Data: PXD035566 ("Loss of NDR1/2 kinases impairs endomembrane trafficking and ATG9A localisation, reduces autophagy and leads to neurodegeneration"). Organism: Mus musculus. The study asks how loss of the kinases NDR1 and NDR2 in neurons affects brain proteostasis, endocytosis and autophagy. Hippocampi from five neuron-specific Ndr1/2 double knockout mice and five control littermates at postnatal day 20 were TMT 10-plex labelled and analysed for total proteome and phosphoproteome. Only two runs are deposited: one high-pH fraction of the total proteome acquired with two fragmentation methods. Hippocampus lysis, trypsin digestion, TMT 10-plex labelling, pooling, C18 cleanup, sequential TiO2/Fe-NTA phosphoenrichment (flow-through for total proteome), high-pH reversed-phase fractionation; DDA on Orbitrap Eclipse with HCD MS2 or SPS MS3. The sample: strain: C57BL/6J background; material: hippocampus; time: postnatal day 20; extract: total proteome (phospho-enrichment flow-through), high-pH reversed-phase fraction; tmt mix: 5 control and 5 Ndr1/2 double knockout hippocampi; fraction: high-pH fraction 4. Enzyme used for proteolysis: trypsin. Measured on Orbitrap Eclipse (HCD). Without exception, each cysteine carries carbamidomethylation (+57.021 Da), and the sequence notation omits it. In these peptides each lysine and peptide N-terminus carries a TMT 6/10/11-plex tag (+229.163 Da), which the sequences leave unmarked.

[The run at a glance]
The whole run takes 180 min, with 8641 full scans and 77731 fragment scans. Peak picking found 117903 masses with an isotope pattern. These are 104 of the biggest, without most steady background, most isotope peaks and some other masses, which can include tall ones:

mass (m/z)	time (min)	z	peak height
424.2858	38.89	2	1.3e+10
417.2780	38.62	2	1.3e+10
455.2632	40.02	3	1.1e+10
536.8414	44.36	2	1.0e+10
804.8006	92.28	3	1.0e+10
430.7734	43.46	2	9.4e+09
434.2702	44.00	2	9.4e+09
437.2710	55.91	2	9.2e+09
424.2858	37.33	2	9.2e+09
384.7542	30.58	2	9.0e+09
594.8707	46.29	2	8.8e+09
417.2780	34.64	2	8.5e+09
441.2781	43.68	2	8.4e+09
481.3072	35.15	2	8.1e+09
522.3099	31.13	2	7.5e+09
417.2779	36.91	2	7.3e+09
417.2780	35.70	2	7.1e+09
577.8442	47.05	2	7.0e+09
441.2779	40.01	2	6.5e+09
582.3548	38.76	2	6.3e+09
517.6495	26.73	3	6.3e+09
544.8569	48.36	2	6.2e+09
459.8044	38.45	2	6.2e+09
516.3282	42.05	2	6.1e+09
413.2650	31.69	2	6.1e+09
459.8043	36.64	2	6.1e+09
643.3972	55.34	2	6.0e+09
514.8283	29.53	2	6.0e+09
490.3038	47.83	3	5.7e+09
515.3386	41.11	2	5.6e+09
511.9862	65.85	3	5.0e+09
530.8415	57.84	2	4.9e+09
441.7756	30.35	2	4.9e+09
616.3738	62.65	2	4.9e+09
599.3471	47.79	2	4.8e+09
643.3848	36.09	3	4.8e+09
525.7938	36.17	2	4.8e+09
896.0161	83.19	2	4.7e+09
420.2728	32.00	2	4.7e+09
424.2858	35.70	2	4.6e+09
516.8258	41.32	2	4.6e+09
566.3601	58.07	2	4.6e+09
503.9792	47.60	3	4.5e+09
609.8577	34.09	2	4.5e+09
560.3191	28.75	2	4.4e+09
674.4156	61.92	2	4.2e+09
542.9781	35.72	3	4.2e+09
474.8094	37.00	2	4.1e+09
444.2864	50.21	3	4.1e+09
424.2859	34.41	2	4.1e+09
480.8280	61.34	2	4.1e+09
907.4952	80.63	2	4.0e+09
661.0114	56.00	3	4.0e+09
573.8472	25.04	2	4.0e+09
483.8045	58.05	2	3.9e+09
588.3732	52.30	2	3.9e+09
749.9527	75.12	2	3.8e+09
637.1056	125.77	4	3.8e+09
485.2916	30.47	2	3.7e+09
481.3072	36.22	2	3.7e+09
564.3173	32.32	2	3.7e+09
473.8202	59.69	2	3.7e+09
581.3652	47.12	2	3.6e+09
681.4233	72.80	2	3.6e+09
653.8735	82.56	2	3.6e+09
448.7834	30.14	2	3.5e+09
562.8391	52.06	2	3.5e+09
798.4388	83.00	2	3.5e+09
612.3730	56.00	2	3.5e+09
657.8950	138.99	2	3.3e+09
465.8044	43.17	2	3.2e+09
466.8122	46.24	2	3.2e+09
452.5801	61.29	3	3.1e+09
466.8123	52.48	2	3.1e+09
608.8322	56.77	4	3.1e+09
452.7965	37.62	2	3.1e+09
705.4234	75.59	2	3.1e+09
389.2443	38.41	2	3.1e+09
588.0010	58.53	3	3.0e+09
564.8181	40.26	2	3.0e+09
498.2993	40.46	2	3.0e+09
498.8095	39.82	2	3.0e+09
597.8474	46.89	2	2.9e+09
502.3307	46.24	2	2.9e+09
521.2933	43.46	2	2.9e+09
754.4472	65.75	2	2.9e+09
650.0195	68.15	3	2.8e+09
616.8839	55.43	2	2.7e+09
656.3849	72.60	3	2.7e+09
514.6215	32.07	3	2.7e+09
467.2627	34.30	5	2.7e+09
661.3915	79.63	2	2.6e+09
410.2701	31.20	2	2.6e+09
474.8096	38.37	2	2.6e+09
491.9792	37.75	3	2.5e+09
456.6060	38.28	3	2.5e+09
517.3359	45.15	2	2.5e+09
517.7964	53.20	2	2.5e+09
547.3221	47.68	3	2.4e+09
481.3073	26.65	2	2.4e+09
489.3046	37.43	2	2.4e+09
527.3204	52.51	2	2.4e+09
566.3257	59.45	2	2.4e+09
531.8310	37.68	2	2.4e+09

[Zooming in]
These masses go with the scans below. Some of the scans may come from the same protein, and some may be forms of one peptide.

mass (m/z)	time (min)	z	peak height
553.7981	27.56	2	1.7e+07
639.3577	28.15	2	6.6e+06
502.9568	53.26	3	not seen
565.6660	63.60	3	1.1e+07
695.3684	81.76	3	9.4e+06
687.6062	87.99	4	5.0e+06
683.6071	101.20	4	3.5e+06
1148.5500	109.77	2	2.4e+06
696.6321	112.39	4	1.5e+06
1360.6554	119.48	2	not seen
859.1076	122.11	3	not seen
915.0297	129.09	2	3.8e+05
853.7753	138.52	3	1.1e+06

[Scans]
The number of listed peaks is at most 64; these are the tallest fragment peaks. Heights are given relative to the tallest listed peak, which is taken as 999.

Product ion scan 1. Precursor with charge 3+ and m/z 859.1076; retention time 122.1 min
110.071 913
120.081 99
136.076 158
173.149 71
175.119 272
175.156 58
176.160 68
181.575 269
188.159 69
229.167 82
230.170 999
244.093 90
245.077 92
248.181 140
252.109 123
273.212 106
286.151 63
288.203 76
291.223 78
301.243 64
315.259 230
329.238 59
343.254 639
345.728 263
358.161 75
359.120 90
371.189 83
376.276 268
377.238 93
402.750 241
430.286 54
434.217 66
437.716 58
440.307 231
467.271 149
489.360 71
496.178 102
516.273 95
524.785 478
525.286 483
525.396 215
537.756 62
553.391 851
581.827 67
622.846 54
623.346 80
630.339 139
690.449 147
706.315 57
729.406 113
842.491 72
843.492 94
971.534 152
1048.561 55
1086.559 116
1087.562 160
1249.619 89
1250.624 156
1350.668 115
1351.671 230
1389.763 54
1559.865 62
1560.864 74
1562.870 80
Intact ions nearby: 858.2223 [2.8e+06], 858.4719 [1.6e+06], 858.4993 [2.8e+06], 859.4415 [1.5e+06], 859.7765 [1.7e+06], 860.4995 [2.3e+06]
Shortlist: {"IPIHNEDITYDELVLM(ox)MQR": "fairly high"}
Protein: TFG protein (Tfg, Q9Z1A1)
Labelled peaks: 175.119 -> y1, 434.217 -> y3, 343.254 -> b1, 440.307 -> b2, 553.391 -> b3, 690.449 -> b4, 345.728 -> b4++, 402.750 -> b5++, 467.271 -> b6++, 1048.561 -> b7, 524.785 -> b7++, 286.151 -> y2-NH3, 630.339 -> y5-CH4SO, 729.406 -> y6-CH4SO, 842.491 -> y7-CH4SO, 971.534 -> y8-CH4SO, 1086.559 -> y9-CH4SO, 1249.619 -> y10-CH4SO, 1350.668 -> y11-CH4SO, 516.273 -> b7-NH3++, 622.846 -> b9-H2O++, 315.259 -> a1, 525.396 -> a3, 244.093 -> int(NE), 245.077 -> int(ED), 252.109 -> int(HN), 358.161 -> int(EDI), 359.120 -> int(NED), 496.178 -> int(HNED), 706.315 -> int(PIHNED), 110.071 -> H immonium, 136.076 -> Y immonium, 230.170 -> intact tag, 525.286 -> b7++ M+1, 623.346 -> b9-H2O++ M+1

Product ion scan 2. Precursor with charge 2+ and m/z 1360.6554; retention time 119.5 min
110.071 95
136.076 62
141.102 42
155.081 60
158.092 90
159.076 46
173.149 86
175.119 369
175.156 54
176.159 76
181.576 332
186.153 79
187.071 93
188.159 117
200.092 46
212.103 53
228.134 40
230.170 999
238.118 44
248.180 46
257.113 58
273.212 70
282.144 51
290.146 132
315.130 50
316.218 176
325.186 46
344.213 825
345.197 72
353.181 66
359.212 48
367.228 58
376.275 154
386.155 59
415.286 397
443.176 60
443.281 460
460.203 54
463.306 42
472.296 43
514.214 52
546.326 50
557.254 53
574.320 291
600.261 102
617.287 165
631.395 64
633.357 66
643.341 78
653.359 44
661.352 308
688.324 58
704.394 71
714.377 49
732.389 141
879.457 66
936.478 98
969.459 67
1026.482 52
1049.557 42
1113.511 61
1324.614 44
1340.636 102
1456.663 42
Shortlist: {"NVMSAFGLTDDQVSGPPSAPTEDR": "high"}
Protein: TFG protein (Tfg, Q9Z1A1)
Labelled peaks: 175.119 -> y1, 290.146 -> y2, 617.287 -> y5, 688.324 -> y6, 969.459 -> y9, 1026.482 -> y10, 1113.511 -> y11, 1340.636 -> y13, 344.213 -> b1, 443.281 -> b2, 574.320 -> b3, 661.352 -> b4, 732.389 -> b5, 879.457 -> b6, 936.478 -> b7, 1049.557 -> b8, 158.092 -> y1-NH3, 600.261 -> y5-NH3, 643.341 -> b4-H2O, 714.377 -> b5-H2O, 316.218 -> a1, 415.286 -> a2, 546.326 -> a3, 633.357 -> a4, 704.394 -> a5, 155.081 -> int(GP), 159.076 -> int(SA), 228.134 -> int(QV), 282.144 -> int(PPS), 353.181 -> int(PPSA), 443.176 -> int(PTED), 230.170 -> intact tag

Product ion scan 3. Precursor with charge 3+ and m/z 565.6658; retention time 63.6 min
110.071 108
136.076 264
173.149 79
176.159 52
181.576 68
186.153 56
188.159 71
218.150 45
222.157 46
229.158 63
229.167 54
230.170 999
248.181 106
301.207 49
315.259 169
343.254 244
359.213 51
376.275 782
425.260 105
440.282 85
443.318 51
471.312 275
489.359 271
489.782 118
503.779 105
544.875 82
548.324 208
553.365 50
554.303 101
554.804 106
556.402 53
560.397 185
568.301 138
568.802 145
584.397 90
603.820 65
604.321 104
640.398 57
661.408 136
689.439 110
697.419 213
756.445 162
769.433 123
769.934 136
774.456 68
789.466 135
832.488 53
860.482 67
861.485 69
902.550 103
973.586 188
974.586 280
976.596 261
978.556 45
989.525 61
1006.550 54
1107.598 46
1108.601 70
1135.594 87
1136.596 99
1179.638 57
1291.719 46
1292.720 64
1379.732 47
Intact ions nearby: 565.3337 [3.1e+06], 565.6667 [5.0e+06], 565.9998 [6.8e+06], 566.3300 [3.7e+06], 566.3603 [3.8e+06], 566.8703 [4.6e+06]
Shortlist: {"ARLSGYEEALK": "high"}
Protein: Cytoskeleton-associated protein 5 (Ckap5, A2AGT5)
Labelled peaks: 376.275 -> y1, 489.359 -> y2, 560.397 -> y3, 689.439 -> y4, 301.207 -> b1, 229.158 -> b2++, 1006.550 -> b7, 503.779 -> b7++, 1135.594 -> b8, 568.301 -> b8++, 603.820 -> b9++, 554.303 -> y8-H2O++, 440.282 -> b2-NH3, 553.365 -> b3-NH3, 640.398 -> b4-NH3, 697.419 -> b5-NH3, 860.482 -> b6-NH3, 989.525 -> b7-NH3, 978.556 -> a7, 1107.598 -> a8, 136.076 -> Y immonium, 230.170 -> intact tag, 554.804 -> y8-H2O++ M+1, 568.802 -> b8++ M+1, 861.485 -> b6-NH3 M+1, 1136.596 -> b8 M+1

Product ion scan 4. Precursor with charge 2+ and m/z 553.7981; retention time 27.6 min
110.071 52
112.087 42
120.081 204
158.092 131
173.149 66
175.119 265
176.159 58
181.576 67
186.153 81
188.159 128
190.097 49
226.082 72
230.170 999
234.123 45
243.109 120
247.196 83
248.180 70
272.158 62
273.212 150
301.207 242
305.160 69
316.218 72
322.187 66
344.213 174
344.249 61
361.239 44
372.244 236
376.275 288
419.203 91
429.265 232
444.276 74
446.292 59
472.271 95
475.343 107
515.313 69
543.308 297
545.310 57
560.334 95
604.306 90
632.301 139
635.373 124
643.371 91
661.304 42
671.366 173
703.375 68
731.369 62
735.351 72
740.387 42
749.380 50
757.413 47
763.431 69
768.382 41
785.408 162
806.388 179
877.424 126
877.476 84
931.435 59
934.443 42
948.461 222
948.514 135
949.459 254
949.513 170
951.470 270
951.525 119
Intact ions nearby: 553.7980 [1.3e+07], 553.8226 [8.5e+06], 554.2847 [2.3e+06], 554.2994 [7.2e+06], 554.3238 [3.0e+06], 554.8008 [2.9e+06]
Shortlist: {"AAGNQNFR": "high"}
Protein: Mitochondrial import receptor subunit TOM34 (Tomm34, Q9CYG7)
Labelled peaks: 175.119 -> y1, 322.187 -> y2, 735.351 -> y6, 806.388 -> y7, 301.207 -> b1, 372.244 -> b2, 429.265 -> b3, 543.308 -> b4, 671.366 -> b5, 785.408 -> b6, 158.092 -> y1-NH3, 305.160 -> y2-NH3, 419.203 -> y3-NH3, 661.304 -> y5-NH3, 768.382 -> b6-NH3, 273.212 -> a1, 344.249 -> a2, 515.313 -> a4, 643.371 -> a5, 757.413 -> a6, 243.109 -> int(AGN), 112.087 -> R-NH3 immonium, 120.081 -> F immonium, 230.170 -> intact tag

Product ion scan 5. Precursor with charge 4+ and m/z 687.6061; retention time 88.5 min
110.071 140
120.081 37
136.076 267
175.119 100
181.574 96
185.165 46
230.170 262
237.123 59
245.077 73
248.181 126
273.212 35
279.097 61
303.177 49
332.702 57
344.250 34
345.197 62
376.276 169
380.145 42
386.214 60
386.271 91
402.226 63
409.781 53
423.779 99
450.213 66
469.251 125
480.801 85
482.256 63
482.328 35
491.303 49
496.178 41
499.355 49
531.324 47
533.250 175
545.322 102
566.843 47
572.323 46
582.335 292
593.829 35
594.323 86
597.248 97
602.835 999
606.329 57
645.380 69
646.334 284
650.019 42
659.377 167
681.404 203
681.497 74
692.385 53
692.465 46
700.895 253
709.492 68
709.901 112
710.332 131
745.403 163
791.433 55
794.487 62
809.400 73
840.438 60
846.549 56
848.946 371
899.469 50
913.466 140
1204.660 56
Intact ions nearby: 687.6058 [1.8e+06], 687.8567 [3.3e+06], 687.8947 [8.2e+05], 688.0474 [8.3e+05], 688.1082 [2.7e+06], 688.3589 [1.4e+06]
Shortlist: {"RIPIHNEDITYDELVLM(ox)M(ox)QR": "high"}
Protein: TFG protein (Tfg, Q9Z1A1)
Labelled peaks: 175.119 -> y1, 303.177 -> y2, 450.213 -> y3, 597.248 -> y4, 710.332 -> y5, 809.400 -> y6, 386.271 -> b1, 499.355 -> b2, 709.492 -> b4, 846.549 -> b5, 423.779 -> b5++, 480.801 -> b6++, 545.322 -> b7++, 1204.660 -> b8, 602.835 -> b8++, 402.226 -> b8+++, 659.377 -> b9++, 709.901 -> b10++, 791.433 -> b11++, 848.946 -> b12++, 913.466 -> b13++, 386.214 -> y3-CH4SO, 533.250 -> y4-CH4SO, 646.334 -> y5-CH4SO, 745.403 -> y6-CH4SO, 482.328 -> b2-NH3, 692.465 -> b4-NH3, 593.829 -> b8-H2O++, 594.323 -> b8-NH3++, 700.895 -> b10-H2O++, 840.438 -> b12-NH3++, 681.497 -> a4, 245.077 -> int(ED), 279.097 -> int(YD), 380.145 -> int(TYD), 496.178 -> int(HNED), 110.071 -> H immonium, 136.076 -> Y immonium, 230.170 -> intact tag

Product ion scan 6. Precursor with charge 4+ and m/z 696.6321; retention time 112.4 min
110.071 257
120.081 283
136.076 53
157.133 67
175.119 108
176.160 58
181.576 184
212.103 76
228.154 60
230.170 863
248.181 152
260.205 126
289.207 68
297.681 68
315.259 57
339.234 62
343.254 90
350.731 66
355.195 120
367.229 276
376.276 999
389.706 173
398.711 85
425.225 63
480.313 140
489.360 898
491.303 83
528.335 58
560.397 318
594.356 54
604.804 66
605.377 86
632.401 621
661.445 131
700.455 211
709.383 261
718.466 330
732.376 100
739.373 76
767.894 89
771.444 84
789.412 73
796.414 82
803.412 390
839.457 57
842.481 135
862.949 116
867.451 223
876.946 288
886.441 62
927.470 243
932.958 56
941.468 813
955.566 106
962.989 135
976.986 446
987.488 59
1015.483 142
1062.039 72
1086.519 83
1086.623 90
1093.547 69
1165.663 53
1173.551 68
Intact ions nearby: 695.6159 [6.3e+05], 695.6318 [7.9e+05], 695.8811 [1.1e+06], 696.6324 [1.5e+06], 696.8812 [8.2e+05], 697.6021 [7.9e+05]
Shortlist: {"HINDSAPEVRDAAFEALGTALK": "high"}
Protein: Cytoskeleton-associated protein 5 (Ckap5, A2AGT5)
Labelled peaks: 376.276 -> y1, 489.360 -> y2, 560.397 -> y3, 661.445 -> y4, 718.466 -> y5, 367.229 -> b1, 480.313 -> b2, 594.356 -> b3, 297.681 -> b3++, 709.383 -> b4, 355.195 -> b4++, 796.414 -> b5, 398.711 -> b5++, 867.451 -> b6, 1093.547 -> b8, 732.376 -> b11++, 767.894 -> b12++, 803.412 -> b13++, 876.946 -> b14++, 941.468 -> b15++, 976.986 -> b16++, 1062.039 -> b18++, 700.455 -> y5-H2O, 350.731 -> y5-H2O++, 389.706 -> b5-H2O++, 425.225 -> b6-H2O++, 932.958 -> b15-NH3++, 339.234 -> a1, 839.457 -> a6, 110.071 -> H immonium, 120.081 -> F immonium, 230.170 -> intact tag

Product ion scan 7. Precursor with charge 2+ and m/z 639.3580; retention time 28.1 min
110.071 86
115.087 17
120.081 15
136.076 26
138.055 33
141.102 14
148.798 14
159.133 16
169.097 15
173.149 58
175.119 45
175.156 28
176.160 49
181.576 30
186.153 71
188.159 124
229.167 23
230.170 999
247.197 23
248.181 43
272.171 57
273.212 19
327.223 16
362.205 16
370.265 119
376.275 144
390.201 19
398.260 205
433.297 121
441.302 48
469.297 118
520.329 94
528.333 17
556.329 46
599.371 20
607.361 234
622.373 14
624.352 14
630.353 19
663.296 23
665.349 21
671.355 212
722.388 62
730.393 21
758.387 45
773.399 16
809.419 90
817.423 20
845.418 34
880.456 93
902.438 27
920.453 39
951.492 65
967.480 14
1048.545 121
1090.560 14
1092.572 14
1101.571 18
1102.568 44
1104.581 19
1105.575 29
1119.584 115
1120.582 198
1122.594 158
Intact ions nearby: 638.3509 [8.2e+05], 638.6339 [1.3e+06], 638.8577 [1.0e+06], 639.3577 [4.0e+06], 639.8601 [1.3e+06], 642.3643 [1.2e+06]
Shortlist: {"PAASDSSGK": "high"}
Protein: TFG protein (Tfg, Q9Z1A1)
Labelled peaks: 376.275 -> y1, 433.297 -> y2, 520.329 -> y3, 607.361 -> y4, 722.388 -> y5, 809.419 -> y6, 880.456 -> y7, 951.492 -> y8, 327.223 -> b1, 398.260 -> b2, 469.297 -> b3, 556.329 -> b4, 671.355 -> b5, 758.387 -> b6, 845.418 -> b7, 902.438 -> b8, 370.265 -> a2, 441.302 -> a3, 528.333 -> a4, 730.393 -> a6, 817.423 -> a7, 630.353 -> precursor-H2O++, 230.170 -> intact tag

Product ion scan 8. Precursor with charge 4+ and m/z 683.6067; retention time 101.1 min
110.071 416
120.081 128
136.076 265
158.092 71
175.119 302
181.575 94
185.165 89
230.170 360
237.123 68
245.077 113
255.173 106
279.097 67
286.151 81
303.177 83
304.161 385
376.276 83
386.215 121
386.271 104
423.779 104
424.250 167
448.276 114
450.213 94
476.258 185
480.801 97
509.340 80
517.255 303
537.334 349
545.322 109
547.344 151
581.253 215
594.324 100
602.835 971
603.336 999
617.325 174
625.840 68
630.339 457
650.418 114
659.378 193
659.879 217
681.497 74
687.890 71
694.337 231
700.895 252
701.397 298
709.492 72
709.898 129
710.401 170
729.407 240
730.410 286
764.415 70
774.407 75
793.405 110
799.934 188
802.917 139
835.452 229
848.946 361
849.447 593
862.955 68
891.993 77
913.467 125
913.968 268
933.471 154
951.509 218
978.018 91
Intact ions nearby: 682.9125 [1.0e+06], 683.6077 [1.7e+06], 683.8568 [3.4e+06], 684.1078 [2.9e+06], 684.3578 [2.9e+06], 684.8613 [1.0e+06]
Relative to scan 5, the neutral mass is about 16.00 Da lighter. Recurring here: scan 5's b8++, b9++, b10++, b12++, b13++, y1, y2 and y3. Moved by the same mass: scan 5's y4 to 581.253, y5 to 694.337, y6 to 793.405.
Shortlist: {"RIPIHNEDITYDELVLMM(ox)QR": "fairly high", "RIPIHNEDITYDELVLM(ox)MQR": "very low"}
Protein: TFG protein (Tfg, Q9Z1A1)
Labelled peaks (top candidate): 175.119 -> y1, 303.177 -> y2, 450.213 -> y3, 581.253 -> y4, 694.337 -> y5, 793.405 -> y6, 386.271 -> b1, 709.492 -> b4, 423.779 -> b5++, 480.801 -> b6++, 545.322 -> b7++, 602.835 -> b8++, 659.378 -> b9++, 709.898 -> b10++, 848.946 -> b12++, 913.467 -> b13++, 158.092 -> y1-NH3, 286.151 -> y2-NH3, 386.215 -> y3-CH4SO, 517.255 -> y4-CH4SO, 630.339 -> y5-CH4SO, 729.407 -> y6-CH4SO, 594.324 -> b8-NH3++, 700.895 -> b10-H2O++, 681.497 -> a4, 110.071 -> H immonium, 136.076 -> Y immonium, 230.170 -> intact tag, 603.336 -> b8++ M+1, 659.879 -> b9++ M+1, 701.397 -> b10-H2O++ M+1, 710.401 -> b10++ M+1, 849.447 -> b12++ M+1, 913.968 -> b13++ M+1

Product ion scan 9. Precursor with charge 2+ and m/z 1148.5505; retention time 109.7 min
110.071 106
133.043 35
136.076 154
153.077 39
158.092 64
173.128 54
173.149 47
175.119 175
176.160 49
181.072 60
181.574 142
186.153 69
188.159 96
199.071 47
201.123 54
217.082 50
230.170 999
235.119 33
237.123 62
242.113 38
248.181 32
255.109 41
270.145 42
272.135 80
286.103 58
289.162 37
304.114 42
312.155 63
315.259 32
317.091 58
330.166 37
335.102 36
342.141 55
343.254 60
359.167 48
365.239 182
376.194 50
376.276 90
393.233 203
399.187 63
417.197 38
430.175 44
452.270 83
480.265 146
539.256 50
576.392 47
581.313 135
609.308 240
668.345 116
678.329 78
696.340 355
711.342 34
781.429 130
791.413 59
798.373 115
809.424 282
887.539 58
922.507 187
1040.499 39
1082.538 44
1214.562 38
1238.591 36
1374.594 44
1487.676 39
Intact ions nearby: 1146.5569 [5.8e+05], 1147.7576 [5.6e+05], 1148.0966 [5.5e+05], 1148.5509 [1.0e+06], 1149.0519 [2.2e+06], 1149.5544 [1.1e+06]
Shortlist: {"YSESLLCSSLESATYSNR": "high"}
Protein: Mitochondrial import receptor subunit TOM34 (Tomm34, Q9CYG7)
Labelled peaks: 175.119 -> y1, 289.162 -> y2, 376.194 -> y3, 539.256 -> y4, 711.342 -> y6, 798.373 -> y7, 1040.499 -> y9, 1214.562 -> y11, 1374.594 -> y12, 1487.676 -> y13, 393.233 -> b1, 480.265 -> b2, 609.308 -> b3, 696.340 -> b4, 809.424 -> b5, 922.507 -> b6, 1082.538 -> b7, 158.092 -> y1-NH3, 272.135 -> y2-NH3, 359.167 -> y3-NH3, 678.329 -> b4-H2O, 791.413 -> b5-H2O, 1238.591 -> b9-H2O, 365.239 -> a1, 452.270 -> a2, 581.313 -> a3, 668.345 -> a4, 781.429 -> a5, 173.128 -> int(SL-CO), 199.071 -> int(SE-H2O), 201.123 -> int(SL), 217.082 -> int(SE), 286.103 -> int(SES-H2O), 304.114 -> int(SES), 312.155 -> int(ESL-H2O), 317.091 -> int(CSS-H2O), 330.166 -> int(ESL), 335.102 -> int(CSS), 417.197 -> int(SESL), 133.043 -> C(cam) immonium, 136.076 -> Y immonium, 230.170 -> intact tag

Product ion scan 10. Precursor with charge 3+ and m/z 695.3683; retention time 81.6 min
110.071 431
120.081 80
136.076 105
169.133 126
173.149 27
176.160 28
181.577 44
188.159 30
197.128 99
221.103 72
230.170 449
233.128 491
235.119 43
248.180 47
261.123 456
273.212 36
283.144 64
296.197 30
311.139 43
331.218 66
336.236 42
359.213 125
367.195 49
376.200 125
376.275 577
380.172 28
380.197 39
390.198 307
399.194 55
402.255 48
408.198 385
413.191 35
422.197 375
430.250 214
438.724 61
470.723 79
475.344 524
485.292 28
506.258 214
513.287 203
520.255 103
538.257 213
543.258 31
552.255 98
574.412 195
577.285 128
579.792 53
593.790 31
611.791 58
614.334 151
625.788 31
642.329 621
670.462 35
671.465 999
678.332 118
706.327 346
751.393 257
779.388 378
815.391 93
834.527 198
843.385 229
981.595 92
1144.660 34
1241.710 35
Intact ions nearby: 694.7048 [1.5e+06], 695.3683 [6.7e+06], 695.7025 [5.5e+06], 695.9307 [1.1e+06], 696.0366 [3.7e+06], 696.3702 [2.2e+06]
Shortlist: {"EAM(ox)EHPYFYPVVK": "high"}
Protein: Casein kinase II subunit alpha' (Csnk2a2, O54833)
Labelled peaks: 376.275 -> y1, 475.344 -> y2, 574.412 -> y3, 671.465 -> y4, 336.236 -> y4++, 834.527 -> y5, 981.595 -> y6, 1144.660 -> y7, 1241.710 -> y8, 359.213 -> b1, 430.250 -> b2, 577.285 -> b3, 706.327 -> b4, 843.385 -> b5, 422.197 -> b5++, 470.723 -> b6++, 552.255 -> b7++, 625.788 -> b8++, 513.287 -> b3-CH4SO, 642.329 -> b4-CH4SO, 779.388 -> b5-CH4SO, 413.191 -> b5-H2O++, 331.218 -> a1, 402.255 -> a2, 678.332 -> a4, 815.391 -> a5, 169.133 -> int(PV-CO), 197.128 -> int(PV), 233.128 -> int(PY-CO), 235.119 -> int(HP), 261.123 -> int(PY), 283.144 -> int(YF-CO), 296.197 -> int(PVV), 311.139 -> int(YF), 110.071 -> H immonium, 120.081 -> F immonium, 136.076 -> Y immonium, 230.170 -> intact tag

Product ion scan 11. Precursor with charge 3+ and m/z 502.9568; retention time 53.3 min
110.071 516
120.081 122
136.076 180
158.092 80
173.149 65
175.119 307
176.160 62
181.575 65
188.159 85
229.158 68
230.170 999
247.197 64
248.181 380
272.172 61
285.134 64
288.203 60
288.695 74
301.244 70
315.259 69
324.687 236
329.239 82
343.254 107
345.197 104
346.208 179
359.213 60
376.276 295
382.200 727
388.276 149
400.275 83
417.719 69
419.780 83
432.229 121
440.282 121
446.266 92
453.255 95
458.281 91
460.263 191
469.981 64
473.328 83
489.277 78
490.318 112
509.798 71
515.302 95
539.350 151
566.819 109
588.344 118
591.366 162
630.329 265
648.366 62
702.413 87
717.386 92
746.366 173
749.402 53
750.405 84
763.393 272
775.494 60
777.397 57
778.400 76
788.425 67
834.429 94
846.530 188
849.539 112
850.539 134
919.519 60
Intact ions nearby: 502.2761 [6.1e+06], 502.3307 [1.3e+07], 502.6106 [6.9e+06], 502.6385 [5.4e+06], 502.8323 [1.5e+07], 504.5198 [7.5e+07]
Shortlist: {"ARVYAEVNSLR": "high"}
Protein: Casein kinase II subunit alpha' (Csnk2a2, O54833)
Labelled peaks: 175.119 -> y1, 288.203 -> y2, 489.277 -> y4, 588.344 -> y5, 717.386 -> y6, 788.425 -> y7, 229.158 -> b2++, 919.519 -> b6, 460.263 -> b6++, 509.798 -> b7++, 566.819 -> b8++, 158.092 -> y1-NH3, 440.282 -> b2-NH3, 539.350 -> b3-NH3, 702.413 -> b4-NH3, 136.076 -> Y immonium, 230.170 -> intact tag

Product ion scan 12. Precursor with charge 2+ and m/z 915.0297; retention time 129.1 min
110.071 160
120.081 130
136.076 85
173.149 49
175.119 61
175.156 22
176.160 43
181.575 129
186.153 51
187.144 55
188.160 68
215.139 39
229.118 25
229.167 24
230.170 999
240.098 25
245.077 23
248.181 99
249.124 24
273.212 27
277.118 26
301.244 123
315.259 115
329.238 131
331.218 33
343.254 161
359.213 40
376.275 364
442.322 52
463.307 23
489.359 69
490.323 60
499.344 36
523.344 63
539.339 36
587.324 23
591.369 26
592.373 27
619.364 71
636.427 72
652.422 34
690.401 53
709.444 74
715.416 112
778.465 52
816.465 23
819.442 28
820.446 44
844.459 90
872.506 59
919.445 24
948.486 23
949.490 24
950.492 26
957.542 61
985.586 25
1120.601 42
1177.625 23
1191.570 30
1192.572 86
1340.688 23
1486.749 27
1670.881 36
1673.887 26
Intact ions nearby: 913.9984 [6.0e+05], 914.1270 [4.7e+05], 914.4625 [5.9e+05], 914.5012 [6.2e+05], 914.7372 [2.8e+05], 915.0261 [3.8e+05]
Shortlist: {"VLGTDELYGYLK": "high"}
Protein: Casein kinase II subunit alpha' (Csnk2a2, O54833)
Labelled peaks: 376.275 -> y1, 489.359 -> y2, 652.422 -> y3, 709.444 -> y4, 872.506 -> y5, 985.586 -> y6, 329.238 -> b1, 442.322 -> b2, 499.344 -> b3, 715.416 -> b5, 844.459 -> b6, 957.542 -> b7, 1120.601 -> b8, 1177.625 -> b9, 1340.688 -> b10, 301.244 -> a1, 816.465 -> a6, 136.076 -> Y immonium, 230.170 -> intact tag
Likely also present: LFEAEEQDLFK [z=2] - 490.323 -> b2, 523.344 -> y2, 619.364 -> b3, 636.427 -> y3, 690.401 -> b4, 819.442 -> b5, 948.486 -> b6, 1191.570 -> b8

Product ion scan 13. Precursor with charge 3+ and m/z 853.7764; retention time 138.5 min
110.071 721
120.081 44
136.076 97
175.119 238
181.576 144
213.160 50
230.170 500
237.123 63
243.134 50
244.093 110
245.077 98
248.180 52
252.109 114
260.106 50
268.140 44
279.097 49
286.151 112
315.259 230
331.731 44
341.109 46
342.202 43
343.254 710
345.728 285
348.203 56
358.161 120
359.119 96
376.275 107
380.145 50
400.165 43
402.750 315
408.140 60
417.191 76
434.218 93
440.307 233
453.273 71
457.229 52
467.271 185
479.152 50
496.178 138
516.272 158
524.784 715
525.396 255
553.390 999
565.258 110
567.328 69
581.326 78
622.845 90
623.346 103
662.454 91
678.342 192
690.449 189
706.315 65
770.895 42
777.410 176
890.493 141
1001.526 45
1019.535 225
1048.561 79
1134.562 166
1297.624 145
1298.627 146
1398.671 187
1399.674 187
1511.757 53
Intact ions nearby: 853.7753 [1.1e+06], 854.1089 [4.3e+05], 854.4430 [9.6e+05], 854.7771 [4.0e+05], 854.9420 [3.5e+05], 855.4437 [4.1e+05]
Compared with scan 1, the neutral mass is about 15.99 Da lighter. Shared peaks include that scan's b4, b4++, b5++, b6++, b7, b7++, y1 and y3.
Shortlist: {"IPIHNEDITYDELVLMMQR": "high"}
Protein: TFG protein (Tfg, Q9Z1A1)
Labelled peaks: 175.119 -> y1, 434.218 -> y3, 565.258 -> y4, 678.342 -> y5, 777.410 -> y6, 890.493 -> y7, 1019.535 -> y8, 1134.562 -> y9, 1297.624 -> y10, 1398.671 -> y11, 1511.757 -> y12, 343.254 -> b1, 440.307 -> b2, 553.390 -> b3, 690.449 -> b4, 345.728 -> b4++, 402.750 -> b5++, 467.271 -> b6++, 1048.561 -> b7, 524.784 -> b7++, 581.326 -> b8++, 770.895 -> b11++, 286.151 -> y2-NH3, 417.191 -> y3-NH3, 1001.526 -> y8-H2O, 516.272 -> b7-NH3++, 622.845 -> b9-H2O++, 315.259 -> a1, 525.396 -> a3, 662.454 -> a4, 213.160 -> int(LV), 243.134 -> int(EL), 244.093 -> int(NE), 245.077 -> int(ED), 252.109 -> int(HN), 260.106 -> int(MQ), 279.097 -> int(YD), 341.109 -> int(NED-H2O), 342.202 -> int(ELV), 348.203 -> int(PIH), 358.161 -> int(EDI), 359.119 -> int(NED), 380.145 -> int(TYD), 408.140 -> int(YDE), 457.229 -> int(DELV), 496.178 -> int(HNED), 706.315 -> int(PIHNED), 110.071 -> H immonium, 136.076 -> Y immonium, 230.170 -> intact tag, 623.346 -> b9-H2O++ M+1, 1298.627 -> y10 M+1, 1399.674 -> y11 M+1

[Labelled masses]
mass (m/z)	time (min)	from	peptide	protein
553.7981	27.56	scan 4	AAGNQNFR	Tomm34
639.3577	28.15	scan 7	PAASDSSGK	Tfg
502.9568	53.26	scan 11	ARVYAEVNSLR	Csnk2a2
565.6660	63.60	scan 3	ARLSGYEEALK	Ckap5
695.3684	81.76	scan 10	EAM(ox)EHPYFYPVVK	Csnk2a2
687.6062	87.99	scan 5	RIPIHNEDITYDELVLM(ox)M(ox)QR	Tfg
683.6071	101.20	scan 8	RIPIHNEDITYDELVLMM(ox)QR (site uncertain)	Tfg
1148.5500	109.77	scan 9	YSESLLCSSLESATYSNR	Tomm34
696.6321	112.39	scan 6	HINDSAPEVRDAAFEALGTALK	Ckap5
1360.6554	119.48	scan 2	NVMSAFGLTDDQVSGPPSAPTEDR	Tfg
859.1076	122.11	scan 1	IPIHNEDITYDELVLM(ox)MQR	Tfg
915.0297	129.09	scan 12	VLGTDELYGYLK	Csnk2a2
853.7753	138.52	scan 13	IPIHNEDITYDELVLMMQR	Tfg

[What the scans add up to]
- Scans 1, 2, 5, 7, 8 and 13: 4 peptides of TFG protein (Tfg, Q9Z1A1). These scans cover residues 23-42, 148-156 and 181-204 of its 397 residues.
- Scans 3 and 6: 2 peptides of Cytoskeleton-associated protein 5 (Ckap5, A2AGT5). These scans cover residues 23-33 and 447-468 of its 2032 residues.
- Scans 4 and 9: 2 peptides of Mitochondrial import receptor subunit TOM34 (Tomm34, Q9CYG7). These scans cover residues 14-21 and 216-233 of its 309 residues.
- Scans 10, 11 and 12: 3 peptides of Casein kinase II subunit alpha' (Csnk2a2, O54833). These scans cover residues 10-20, 249-260 and 318-330 of its 350 residues.